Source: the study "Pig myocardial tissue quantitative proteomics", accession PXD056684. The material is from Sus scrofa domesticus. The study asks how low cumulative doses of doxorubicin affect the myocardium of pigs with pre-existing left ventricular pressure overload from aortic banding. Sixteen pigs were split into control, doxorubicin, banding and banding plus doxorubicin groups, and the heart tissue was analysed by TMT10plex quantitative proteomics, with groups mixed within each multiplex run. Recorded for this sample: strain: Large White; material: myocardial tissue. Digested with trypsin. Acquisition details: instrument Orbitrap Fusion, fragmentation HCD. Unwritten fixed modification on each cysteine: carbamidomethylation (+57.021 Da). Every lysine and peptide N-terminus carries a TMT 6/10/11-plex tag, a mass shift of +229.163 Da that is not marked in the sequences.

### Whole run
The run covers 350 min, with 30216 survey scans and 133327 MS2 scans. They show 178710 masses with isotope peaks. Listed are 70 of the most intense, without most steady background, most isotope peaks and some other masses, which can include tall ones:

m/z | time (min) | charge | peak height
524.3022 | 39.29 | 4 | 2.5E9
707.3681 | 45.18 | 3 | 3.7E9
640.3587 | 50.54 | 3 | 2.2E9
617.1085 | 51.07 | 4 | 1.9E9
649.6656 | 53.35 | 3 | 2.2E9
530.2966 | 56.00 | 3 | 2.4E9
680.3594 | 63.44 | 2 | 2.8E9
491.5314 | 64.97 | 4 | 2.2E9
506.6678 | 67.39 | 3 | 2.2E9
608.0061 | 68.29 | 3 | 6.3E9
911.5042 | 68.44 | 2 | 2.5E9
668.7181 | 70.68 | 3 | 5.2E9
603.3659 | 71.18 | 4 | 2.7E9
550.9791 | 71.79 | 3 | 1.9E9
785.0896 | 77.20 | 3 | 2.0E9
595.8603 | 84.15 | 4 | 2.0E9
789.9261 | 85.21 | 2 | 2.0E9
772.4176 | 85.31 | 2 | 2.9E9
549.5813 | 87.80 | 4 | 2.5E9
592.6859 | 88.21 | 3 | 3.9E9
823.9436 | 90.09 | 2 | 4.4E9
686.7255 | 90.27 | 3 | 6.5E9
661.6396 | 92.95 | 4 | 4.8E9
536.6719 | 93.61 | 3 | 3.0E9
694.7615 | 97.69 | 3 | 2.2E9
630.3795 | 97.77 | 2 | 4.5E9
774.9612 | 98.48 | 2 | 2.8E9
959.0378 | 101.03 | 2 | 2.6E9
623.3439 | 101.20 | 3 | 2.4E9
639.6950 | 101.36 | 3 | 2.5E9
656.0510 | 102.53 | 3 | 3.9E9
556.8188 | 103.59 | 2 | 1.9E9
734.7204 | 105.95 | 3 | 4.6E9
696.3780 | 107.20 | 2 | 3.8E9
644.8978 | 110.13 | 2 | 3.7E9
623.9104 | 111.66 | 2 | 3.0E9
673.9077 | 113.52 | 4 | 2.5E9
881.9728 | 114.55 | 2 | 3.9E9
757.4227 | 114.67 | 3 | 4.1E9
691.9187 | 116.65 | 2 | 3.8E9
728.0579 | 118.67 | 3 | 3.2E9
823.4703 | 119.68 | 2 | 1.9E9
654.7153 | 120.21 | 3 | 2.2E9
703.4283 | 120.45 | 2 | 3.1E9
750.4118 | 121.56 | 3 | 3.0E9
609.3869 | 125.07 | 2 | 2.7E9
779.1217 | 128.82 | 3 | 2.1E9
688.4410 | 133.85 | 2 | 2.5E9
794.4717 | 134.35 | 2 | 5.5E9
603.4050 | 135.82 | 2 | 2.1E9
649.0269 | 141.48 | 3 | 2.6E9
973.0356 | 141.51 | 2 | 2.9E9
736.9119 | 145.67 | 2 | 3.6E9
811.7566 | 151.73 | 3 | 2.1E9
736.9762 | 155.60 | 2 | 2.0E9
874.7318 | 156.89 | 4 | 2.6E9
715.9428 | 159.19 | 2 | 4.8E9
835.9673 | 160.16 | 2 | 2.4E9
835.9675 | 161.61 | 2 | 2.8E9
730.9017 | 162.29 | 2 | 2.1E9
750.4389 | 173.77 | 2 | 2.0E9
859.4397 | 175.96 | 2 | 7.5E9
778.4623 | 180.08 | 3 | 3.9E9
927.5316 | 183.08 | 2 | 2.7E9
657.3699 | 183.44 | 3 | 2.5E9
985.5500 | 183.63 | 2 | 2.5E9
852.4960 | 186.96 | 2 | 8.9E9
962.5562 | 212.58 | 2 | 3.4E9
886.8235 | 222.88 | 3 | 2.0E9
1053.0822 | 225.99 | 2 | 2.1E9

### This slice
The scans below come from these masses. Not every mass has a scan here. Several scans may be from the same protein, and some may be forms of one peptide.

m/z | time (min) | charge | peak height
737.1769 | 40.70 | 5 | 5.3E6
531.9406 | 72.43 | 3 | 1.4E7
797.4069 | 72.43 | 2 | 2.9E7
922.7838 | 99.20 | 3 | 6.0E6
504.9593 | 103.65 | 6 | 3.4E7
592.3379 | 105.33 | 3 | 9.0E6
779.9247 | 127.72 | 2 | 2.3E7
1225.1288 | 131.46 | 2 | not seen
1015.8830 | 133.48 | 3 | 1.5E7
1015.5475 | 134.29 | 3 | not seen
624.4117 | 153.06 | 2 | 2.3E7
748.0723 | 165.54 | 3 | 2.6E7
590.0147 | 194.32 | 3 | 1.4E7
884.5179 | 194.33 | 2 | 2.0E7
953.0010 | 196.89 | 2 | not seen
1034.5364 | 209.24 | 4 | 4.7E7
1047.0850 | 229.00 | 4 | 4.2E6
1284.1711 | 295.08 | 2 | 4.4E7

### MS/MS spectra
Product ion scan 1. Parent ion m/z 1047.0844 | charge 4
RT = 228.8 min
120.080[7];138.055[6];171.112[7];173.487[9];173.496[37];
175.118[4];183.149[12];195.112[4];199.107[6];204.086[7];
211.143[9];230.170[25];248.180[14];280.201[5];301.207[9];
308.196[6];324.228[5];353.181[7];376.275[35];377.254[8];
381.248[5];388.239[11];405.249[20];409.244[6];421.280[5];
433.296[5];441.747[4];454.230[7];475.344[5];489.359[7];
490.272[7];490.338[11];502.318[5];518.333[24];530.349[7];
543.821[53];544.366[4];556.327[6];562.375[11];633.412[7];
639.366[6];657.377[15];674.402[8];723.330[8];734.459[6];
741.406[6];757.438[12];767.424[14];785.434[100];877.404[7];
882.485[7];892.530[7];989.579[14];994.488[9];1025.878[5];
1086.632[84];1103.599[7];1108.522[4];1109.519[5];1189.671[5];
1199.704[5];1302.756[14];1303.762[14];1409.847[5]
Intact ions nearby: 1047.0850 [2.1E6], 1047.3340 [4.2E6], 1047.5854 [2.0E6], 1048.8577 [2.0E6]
Candidate: ASPATQPPPLLPPSATGPDATVGGPAPTPLLPPSATASVK [90%]
Protein: KH domain-containing, RNA-binding, signal transduction-associated protein 1 (A0A8D1MG85)
Fragment ions: 376.275 is y1 | 475.344 is y2 | 562.375 is y3 | 633.412 is y4 | 734.459 is y5 | 892.530 is y7 | 989.579 is y8 | 1086.632 is y9 | 543.821 is y9^2+ | 1409.847 is y12 | 301.207 is b1 | 388.239 is b2 | 556.327 is b4 | 657.377 is b5 | 785.434 is b6 | 882.485 is b7 | 1189.671 is b10 | 1302.756 is b11 | 544.366 is y3-H2O | 639.366 is b5-H2O | 767.424 is b6-H2O | 757.438 is a6 | 171.112 is int(PT-CO) | 183.149 is int(PL-CO) | 195.112 is int(PP) | 199.107 is int(PT) | 211.143 is int(PL) | 308.196 is int(PPL) | 324.228 is int(PLL) | 353.181 is int(PPSA) | 405.249 is int(PPPL) | 409.244 is int(PTPL) | 421.280 is int(PPLL) | 454.230 is int(PPSAT) | 518.333 is int(PPPLL) | 230.170 is whole tag | 1303.762 is b11 iso1

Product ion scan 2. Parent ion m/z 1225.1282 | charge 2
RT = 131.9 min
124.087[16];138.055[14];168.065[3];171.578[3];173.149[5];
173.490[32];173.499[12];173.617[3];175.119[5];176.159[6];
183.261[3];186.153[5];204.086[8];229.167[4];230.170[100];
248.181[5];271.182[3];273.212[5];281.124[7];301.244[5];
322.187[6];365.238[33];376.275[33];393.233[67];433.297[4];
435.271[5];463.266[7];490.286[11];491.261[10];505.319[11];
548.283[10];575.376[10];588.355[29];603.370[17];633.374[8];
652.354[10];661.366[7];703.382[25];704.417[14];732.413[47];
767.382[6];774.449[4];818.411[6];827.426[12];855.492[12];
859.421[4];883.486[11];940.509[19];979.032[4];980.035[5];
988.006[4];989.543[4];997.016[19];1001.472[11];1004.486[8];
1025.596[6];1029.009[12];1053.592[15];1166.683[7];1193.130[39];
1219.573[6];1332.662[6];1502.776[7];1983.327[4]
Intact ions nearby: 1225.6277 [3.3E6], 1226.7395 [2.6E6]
Candidate: no reliable match

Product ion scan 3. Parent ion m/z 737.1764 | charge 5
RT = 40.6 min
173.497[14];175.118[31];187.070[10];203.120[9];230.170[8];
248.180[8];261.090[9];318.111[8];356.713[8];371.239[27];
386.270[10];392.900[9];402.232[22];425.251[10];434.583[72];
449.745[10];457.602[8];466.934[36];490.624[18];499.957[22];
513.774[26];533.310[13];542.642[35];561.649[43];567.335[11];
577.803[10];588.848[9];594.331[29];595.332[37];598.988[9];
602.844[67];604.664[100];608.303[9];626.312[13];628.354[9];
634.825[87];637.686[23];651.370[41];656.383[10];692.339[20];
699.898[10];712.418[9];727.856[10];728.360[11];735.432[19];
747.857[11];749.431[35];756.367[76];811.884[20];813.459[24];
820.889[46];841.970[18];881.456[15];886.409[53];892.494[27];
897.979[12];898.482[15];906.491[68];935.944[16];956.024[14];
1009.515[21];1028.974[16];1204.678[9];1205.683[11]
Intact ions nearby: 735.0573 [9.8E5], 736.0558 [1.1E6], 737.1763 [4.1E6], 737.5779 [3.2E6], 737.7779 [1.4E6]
Candidate: GRRP[Oxidation]QYSNPPVQGEVMEGADNQGAGEQGRPVR [30%] or GRRPQYSNP[Oxidation]PVQGEVMEGADNQGAGEQGRPVR [30%] or GRRPQYSNPP[Oxidation]VQGEVMEGADNQGAGEQGRPVR [30%]
Protein: Y-box binding protein 1 (YBX1, A0A8D1VRH0)
Fragment ions (top candidate): 175.118 is y1 | 371.239 is y3 | 712.418 is y6 | 356.713 is y6^2+ | 898.482 is y8 | 449.745 is y8^2+ | 513.774 is y10^2+ | 577.803 is y11^2+ | 634.825 is y12^2+ | 692.339 is y13^2+ | 727.856 is y14^2+ | 756.367 is y15^2+ | 820.889 is y16^2+ | 886.409 is y17^2+ | 935.944 is y18^2+ | 1028.974 is y20^2+ | 567.335 is y5-NH3 | 881.456 is y8-NH3 | 1009.515 is y10-NH3 | 626.312 is y12-NH3^2+ | 747.857 is y15-NH3^2+ | 811.884 is y16-H2O^2+ | 318.111 is int(MEG) | 608.303 is int(PPVQGE) | 230.170 is whole tag | 728.360 is y14^2+ iso1

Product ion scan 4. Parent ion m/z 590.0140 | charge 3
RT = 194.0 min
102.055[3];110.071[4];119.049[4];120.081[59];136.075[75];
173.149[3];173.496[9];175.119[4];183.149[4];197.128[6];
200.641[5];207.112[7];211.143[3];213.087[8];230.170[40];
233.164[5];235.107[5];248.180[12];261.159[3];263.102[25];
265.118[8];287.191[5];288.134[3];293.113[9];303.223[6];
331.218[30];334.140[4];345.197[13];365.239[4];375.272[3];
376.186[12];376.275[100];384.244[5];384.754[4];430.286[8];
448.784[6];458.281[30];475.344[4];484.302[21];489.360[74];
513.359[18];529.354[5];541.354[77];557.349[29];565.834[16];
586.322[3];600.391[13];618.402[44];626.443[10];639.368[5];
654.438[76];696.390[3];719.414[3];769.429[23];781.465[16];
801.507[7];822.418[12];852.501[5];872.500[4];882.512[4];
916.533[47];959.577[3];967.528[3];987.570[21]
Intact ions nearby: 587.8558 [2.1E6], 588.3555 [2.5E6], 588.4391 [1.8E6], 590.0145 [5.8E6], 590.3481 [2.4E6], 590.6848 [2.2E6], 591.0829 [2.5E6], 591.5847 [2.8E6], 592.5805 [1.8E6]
Candidate: TPILFDAYEIK [99%]
Protein: Annexin (A0A480XZU6)
Fragment ions: 376.275 is y1 | 489.360 is y2 | 618.402 is y3 | 781.465 is y4 | 852.501 is y5 | 967.528 is y6 | 719.414 is y10^2+ | 331.218 is b1 | 541.354 is b3 | 654.438 is b4 | 801.507 is b5 | 916.533 is b6 | 987.570 is b7 | 600.391 is y3-H2O | 303.223 is a1 | 513.359 is a3 | 626.443 is a4 | 959.577 is a7 | 183.149 is int(PI-CO) | 207.112 is int(AY-CO) | 211.143 is int(PI) | 233.164 is int(LF-CO) | 235.107 is int(AY) | 261.159 is int(LF) | 263.102 is int(FD) | 265.118 is int(YE-CO) | 293.113 is int(YE) | 334.140 is int(FDA) | 376.186 is int(LFD) | 586.322 is int(PILFD) | 102.055 is immonium E | 120.081 is immonium F | 136.075 is immonium Y | 230.170 is whole tag

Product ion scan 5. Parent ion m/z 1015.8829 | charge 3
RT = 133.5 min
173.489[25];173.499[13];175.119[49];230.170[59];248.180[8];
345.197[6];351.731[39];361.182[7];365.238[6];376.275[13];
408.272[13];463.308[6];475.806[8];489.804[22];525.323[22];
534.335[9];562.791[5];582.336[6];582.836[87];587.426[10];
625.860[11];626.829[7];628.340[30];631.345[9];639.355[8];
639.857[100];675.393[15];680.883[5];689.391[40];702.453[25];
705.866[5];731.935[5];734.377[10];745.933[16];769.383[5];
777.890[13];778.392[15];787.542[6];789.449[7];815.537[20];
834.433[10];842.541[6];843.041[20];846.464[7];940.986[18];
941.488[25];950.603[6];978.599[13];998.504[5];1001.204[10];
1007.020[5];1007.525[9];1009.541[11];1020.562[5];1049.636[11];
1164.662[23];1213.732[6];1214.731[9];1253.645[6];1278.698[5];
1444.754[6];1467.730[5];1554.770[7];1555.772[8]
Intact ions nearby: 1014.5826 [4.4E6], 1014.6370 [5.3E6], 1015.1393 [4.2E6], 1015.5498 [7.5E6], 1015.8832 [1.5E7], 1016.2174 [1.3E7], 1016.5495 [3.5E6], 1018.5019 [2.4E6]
Candidate: KDDEENYLDLFSHKNMK picked at isotope +3 [30%] or KDDEEN[Deamidated]YLDLFSHKNMK picked at isotope +2 [20%]
Protein: KH domain-containing, RNA-binding, signal transduction-associated protein 1 (A0A8D1MG85), if the peptide is right
Fragment ions (top candidate): 376.275 is y1 | 978.599 is y4 | 489.804 is y4^2+ | 675.393 is y7^2+ | 731.935 is y8^2+ | 789.449 is y9^2+ | 587.426 is b1 | 702.453 is b2 | 351.731 is b2^2+ | 230.170 is whole tag

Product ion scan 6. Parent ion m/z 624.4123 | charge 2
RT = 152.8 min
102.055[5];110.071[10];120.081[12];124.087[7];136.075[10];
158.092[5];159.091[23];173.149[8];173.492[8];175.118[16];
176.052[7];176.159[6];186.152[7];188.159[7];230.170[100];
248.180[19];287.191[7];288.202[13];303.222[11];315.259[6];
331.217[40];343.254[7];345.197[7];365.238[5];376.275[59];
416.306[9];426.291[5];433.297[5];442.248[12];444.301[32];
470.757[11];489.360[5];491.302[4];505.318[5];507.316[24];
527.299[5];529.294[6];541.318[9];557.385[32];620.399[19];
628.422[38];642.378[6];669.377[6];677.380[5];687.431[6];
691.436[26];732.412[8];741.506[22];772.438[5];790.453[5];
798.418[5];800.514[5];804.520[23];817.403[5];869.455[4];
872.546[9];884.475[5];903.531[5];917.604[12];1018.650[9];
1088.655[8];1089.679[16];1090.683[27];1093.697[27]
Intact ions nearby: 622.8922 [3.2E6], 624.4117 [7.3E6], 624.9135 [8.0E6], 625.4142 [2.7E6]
Candidate: TILALMK [99%]
Protein: Annexin (A0A480XZU6)
Fragment ions: 376.275 is y1 | 507.316 is y2 | 620.399 is y3 | 691.436 is y4 | 804.520 is y5 | 917.604 is y6 | 331.217 is b1 | 444.301 is b2 | 557.385 is b3 | 628.422 is b4 | 741.506 is b5 | 872.546 is b6 | 426.291 is b2-H2O | 303.222 is a1 | 416.306 is a2 | 230.170 is whole tag

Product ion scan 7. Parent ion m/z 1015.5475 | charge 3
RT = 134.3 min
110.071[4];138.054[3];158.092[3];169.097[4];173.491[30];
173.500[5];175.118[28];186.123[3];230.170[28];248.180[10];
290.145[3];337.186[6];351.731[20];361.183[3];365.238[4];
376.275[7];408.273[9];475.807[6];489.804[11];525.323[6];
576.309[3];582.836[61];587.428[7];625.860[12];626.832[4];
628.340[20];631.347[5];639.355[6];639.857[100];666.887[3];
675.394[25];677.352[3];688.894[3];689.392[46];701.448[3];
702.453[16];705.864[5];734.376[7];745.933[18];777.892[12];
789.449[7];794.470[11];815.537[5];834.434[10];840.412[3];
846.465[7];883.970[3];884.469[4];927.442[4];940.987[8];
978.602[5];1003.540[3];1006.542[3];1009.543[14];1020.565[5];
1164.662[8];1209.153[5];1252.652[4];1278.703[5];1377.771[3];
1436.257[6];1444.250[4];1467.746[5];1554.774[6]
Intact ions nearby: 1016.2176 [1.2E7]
Candidate: no confident match

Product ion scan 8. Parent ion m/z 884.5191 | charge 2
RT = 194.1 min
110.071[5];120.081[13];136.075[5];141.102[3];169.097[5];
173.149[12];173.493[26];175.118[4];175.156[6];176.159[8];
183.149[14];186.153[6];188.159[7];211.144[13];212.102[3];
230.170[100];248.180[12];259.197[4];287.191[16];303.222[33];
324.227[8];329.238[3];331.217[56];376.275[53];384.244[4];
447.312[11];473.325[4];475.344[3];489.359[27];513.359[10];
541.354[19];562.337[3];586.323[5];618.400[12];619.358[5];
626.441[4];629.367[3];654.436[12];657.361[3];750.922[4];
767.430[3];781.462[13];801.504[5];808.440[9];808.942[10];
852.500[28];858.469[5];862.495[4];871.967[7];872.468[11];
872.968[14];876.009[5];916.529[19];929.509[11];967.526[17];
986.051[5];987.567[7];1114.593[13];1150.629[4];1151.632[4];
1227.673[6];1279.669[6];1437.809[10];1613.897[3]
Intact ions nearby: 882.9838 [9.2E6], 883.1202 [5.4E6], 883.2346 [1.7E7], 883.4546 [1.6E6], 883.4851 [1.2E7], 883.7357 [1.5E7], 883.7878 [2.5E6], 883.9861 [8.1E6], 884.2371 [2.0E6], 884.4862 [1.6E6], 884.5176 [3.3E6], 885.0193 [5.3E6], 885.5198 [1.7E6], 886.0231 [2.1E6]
The same neutral mass as scan 4, at another charge and at about the same time. Recurring here: that scan's b6, b7, y1, y2, y3, y4, y5 and y6.
Candidate: TPILFDAYEIK [99%]
Protein: Annexin (A0A480XZU6)
Fragment ions: 376.275 is y1 | 489.359 is y2 | 618.400 is y3 | 781.462 is y4 | 852.500 is y5 | 967.526 is y6 | 1114.593 is y7 | 1227.673 is y8 | 1437.809 is y10 | 331.217 is b1 | 541.354 is b3 | 654.436 is b4 | 801.504 is b5 | 916.529 is b6 | 987.567 is b7 | 1150.629 is b8 | 1279.669 is b9 | 303.222 is a1 | 513.359 is a3 | 626.441 is a4 | 876.009 is prec-NH3^2+ | 183.149 is int(PI-CO) | 211.144 is int(PI) | 324.227 is int(PIL) | 586.323 is int(PILFD) | 657.361 is int(PILFDA) | 120.081 is immonium F | 136.075 is immonium Y | 230.170 is whole tag | 1151.632 is b8 iso1

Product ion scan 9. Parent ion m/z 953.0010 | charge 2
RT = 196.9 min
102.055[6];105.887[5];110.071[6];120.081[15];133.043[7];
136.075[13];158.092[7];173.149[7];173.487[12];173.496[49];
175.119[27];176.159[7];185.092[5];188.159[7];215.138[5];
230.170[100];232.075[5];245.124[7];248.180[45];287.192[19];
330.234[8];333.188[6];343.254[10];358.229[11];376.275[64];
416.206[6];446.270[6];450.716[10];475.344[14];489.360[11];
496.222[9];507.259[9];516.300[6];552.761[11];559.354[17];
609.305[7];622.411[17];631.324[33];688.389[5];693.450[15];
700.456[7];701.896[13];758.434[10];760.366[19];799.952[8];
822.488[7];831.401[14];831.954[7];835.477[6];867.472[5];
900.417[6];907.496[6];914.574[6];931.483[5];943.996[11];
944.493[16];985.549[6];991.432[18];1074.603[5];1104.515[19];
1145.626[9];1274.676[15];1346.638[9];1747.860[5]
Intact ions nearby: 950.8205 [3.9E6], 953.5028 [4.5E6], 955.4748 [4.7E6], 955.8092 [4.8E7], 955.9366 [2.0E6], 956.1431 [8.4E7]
Candidate: GAGTDEACLIEILASR [99%]
Protein: Annexin (A0A480XZU6)
Fragment ions: 175.119 is y1 | 333.188 is y3 | 446.270 is y4 | 559.354 is y5 | 688.389 is y6 | 914.574 is y8 | 1074.603 is y9 | 1145.626 is y10 | 1274.676 is y11 | 287.192 is b1 | 358.229 is b2 | 516.300 is b4 | 631.324 is b5 | 760.366 is b6 | 831.401 is b7 | 991.432 is b8 | 1104.515 is b9 | 1346.638 is b11 | 158.092 is y1-NH3 | 245.124 is y2-NH3 | 330.234 is a2 | 943.996 is prec-H2O^2+ | 944.493 is prec-NH3^2+ | 102.055 is immonium E | 133.043 is immonium C(cam) | 230.170 is whole tag

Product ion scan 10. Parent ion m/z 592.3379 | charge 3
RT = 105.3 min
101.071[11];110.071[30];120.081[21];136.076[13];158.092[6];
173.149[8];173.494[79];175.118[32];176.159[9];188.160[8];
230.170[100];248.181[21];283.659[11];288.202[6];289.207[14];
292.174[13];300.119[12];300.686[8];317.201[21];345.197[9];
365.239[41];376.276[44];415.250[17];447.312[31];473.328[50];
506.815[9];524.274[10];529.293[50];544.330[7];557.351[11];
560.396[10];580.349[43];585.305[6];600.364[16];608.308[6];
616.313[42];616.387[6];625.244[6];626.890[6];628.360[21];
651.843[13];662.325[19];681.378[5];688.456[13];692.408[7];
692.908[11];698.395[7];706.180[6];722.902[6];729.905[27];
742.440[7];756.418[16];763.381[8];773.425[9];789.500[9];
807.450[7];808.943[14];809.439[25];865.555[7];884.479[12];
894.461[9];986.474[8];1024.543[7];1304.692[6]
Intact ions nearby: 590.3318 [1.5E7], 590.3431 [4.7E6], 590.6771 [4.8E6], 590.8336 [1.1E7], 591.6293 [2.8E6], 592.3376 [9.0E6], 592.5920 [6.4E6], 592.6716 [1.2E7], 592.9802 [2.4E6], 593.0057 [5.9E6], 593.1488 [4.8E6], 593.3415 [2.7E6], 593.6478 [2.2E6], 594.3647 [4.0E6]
Candidate: no peptide assigned

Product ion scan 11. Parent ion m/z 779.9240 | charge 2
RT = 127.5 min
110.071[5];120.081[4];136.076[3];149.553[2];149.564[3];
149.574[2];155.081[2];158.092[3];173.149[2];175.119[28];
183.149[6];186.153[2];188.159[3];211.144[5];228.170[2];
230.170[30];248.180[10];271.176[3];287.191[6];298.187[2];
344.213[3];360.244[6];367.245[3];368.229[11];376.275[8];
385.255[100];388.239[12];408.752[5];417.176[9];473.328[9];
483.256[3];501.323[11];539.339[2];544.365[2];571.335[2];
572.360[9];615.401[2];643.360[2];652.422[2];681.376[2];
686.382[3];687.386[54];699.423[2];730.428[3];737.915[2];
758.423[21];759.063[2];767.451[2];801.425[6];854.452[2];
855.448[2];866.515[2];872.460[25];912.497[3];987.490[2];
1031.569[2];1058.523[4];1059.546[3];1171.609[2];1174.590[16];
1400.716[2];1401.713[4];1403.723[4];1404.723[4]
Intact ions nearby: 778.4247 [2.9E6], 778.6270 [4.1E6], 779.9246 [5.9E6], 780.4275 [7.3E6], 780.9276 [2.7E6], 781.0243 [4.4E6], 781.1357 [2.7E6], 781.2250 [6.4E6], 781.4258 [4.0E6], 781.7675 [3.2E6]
Candidate: GTIADAPGFDPLR [99%]
Protein: Annexin (A0A480XZU6)
Fragment ions: 175.119 is y1 | 385.255 is y3 | 801.425 is y7 | 872.460 is y8 | 987.490 is y9 | 1058.523 is y10 | 1171.609 is y11 | 287.191 is b1 | 388.239 is b2 | 501.323 is b3 | 572.360 is b4 | 687.386 is b5 | 758.423 is b6 | 912.497 is b8 | 1174.590 is b10 | 158.092 is y1-NH3 | 271.176 is y2-NH3 | 367.245 is y3-H2O | 368.229 is y3-NH3 | 483.256 is y4-NH3 | 854.452 is y8-H2O | 360.244 is a2 | 473.328 is a3 | 544.365 is a4 | 730.428 is a6 | 155.081 is int(PG) | 183.149 is int(PL-CO) | 211.144 is int(PL) | 417.176 is int(PGFD) | 120.081 is immonium F | 230.170 is whole tag

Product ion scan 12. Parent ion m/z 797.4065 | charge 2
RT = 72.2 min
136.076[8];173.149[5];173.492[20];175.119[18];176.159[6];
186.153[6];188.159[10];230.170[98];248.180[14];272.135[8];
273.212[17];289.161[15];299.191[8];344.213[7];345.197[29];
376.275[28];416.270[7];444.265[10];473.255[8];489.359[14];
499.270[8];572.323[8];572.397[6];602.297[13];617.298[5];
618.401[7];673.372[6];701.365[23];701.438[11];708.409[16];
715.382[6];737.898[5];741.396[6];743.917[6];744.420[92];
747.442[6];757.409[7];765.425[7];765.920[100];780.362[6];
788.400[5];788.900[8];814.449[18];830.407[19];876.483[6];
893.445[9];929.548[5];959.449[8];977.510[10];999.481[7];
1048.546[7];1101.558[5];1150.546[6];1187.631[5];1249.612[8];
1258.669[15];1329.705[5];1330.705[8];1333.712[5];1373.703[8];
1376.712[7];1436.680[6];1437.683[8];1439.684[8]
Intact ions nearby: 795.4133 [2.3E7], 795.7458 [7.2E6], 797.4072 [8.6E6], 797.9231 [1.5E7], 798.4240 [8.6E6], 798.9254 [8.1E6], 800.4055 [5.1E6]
Candidate: DVQELYAAGENR [99%]
Protein: Annexin (A0A480XZU6)
Fragment ions: 175.119 is y1 | 289.161 is y2 | 617.298 is y6 | 780.362 is y7 | 893.445 is y8 | 1150.546 is y10 | 1249.612 is y11 | 345.197 is b1 | 444.265 is b2 | 572.323 is b3 | 701.365 is b4 | 814.449 is b5 | 977.510 is b6 | 1048.546 is b7 | 272.135 is y2-NH3 | 416.270 is a2 | 673.372 is a4 | 788.400 is prec-H2O^2+ | 136.076 is immonium Y | 230.170 is whole tag | 788.900 is prec-H2O^2+ iso1
Another precursor seems to contribute: NEEIDEM[Oxidation]IK (2+, m/z 797.92): 376.275 is y1 | 473.255 is b2 | 489.359 is y2 | 602.297 is b3 | 715.382 is b4 | 830.407 is b5 | 959.449 is b6

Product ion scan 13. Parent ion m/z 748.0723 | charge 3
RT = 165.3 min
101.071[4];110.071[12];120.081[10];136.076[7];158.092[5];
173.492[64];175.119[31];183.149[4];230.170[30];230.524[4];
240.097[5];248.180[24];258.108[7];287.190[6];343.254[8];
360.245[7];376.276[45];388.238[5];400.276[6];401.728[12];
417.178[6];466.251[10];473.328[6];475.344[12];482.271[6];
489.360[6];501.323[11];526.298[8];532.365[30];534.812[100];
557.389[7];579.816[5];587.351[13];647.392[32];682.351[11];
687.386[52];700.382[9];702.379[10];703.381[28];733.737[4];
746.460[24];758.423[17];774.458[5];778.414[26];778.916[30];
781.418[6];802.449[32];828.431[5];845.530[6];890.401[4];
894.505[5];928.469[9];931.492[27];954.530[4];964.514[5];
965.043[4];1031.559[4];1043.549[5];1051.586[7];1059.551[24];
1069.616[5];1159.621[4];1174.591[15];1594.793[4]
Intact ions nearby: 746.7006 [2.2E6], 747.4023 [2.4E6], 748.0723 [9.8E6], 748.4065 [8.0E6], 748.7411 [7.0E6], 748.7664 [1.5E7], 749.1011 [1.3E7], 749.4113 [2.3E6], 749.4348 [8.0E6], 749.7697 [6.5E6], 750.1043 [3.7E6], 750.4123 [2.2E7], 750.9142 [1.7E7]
Relative to scan 11, the neutral mass is about 683.36 Da heavier. The peaks in common include scan 11's b1, b2, b3, b5, b6, b10 and y1.
Candidate: GTIADAPGFDPLRDAEVLR [99%]
Protein: Annexin (A0A480XZU6)
Fragment ions: 175.119 is y1 | 587.351 is y5 | 702.379 is y6 | 534.812 is y9^2+ | 778.414 is y14^2+ | 287.190 is b1 | 388.238 is b2 | 501.323 is b3 | 687.386 is b5 | 758.423 is b6 | 1174.591 is b10 | 828.431 is b14^2+ | 928.469 is b16^2+ | 158.092 is y1-NH3 | 954.530 is y8-NH3 | 1051.586 is y9-NH3 | 526.298 is y9-NH3^2+ | 360.245 is a2 | 473.328 is a3 | 258.108 is int(ADA) | 417.178 is int(PGFD) | 482.271 is int(DPLR) | 682.351 is int(PLRDAE) | 120.081 is immonium F | 230.170 is whole tag | 778.916 is y14^2+ iso1

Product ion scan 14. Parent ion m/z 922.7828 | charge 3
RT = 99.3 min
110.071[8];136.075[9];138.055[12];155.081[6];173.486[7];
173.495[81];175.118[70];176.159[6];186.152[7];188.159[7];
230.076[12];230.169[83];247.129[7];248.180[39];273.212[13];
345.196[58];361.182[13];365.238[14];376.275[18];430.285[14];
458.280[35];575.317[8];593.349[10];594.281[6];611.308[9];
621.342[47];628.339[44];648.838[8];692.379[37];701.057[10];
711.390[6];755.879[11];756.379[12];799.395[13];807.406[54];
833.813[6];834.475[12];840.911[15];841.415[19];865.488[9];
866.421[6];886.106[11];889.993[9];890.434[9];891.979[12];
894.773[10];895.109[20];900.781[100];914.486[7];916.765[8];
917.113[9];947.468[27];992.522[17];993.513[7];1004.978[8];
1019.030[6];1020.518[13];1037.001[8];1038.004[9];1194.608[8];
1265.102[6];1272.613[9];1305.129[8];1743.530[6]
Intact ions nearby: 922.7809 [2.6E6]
Candidate: no confident match

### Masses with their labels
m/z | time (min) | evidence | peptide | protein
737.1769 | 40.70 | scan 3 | GRRP[Oxidation]QYSNPPVQGEVMEGADNQGAGEQGRPVR (site uncertain) | YBX1
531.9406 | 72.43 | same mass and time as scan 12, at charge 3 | DVQELYAAGENR | Annexin (A0A480XZU6)
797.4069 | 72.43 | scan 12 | DVQELYAAGENR | Annexin (A0A480XZU6)
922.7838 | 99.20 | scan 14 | no label | -
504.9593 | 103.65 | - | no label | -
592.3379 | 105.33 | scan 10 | no label | -
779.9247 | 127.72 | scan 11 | GTIADAPGFDPLR | Annexin (A0A480XZU6)
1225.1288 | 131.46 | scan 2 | no label | -
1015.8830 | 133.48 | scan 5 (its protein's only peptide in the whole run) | KDDEENYLDLFSHKNMK picked at isotope +3 (only a guess) | KH domain-containing, RNA-binding, signal transduction-associated protein 1 (A0A8D1MG85), if the peptide is right (rests on one peptide)
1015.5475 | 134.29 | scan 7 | no label | -
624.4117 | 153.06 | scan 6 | TILALMK | Annexin (A0A480XZU6)
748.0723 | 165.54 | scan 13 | GTIADAPGFDPLRDAEVLR | Annexin (A0A480XZU6)
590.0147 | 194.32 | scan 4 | TPILFDAYEIK | Annexin (A0A480XZU6)
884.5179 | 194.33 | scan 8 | TPILFDAYEIK | Annexin (A0A480XZU6)
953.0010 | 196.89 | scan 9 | GAGTDEACLIEILASR | Annexin (A0A480XZU6)
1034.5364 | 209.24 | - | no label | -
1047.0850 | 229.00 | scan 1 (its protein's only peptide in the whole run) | ASPATQPPPLLPPSATGPDATVGGPAPTPLLPPSATASVK | KH domain-containing, RNA-binding, signal transduction-associated protein 1 (A0A8D1MG85) (rests on one peptide)
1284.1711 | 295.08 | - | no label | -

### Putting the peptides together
- Scans 4, 6, 8, 9, 11, 12 and 13: 6 peptides of Annexin (A0A480XZU6). These scans cover residues 271-289, 344-361, 366-381 and 439-450 of its 584 residues.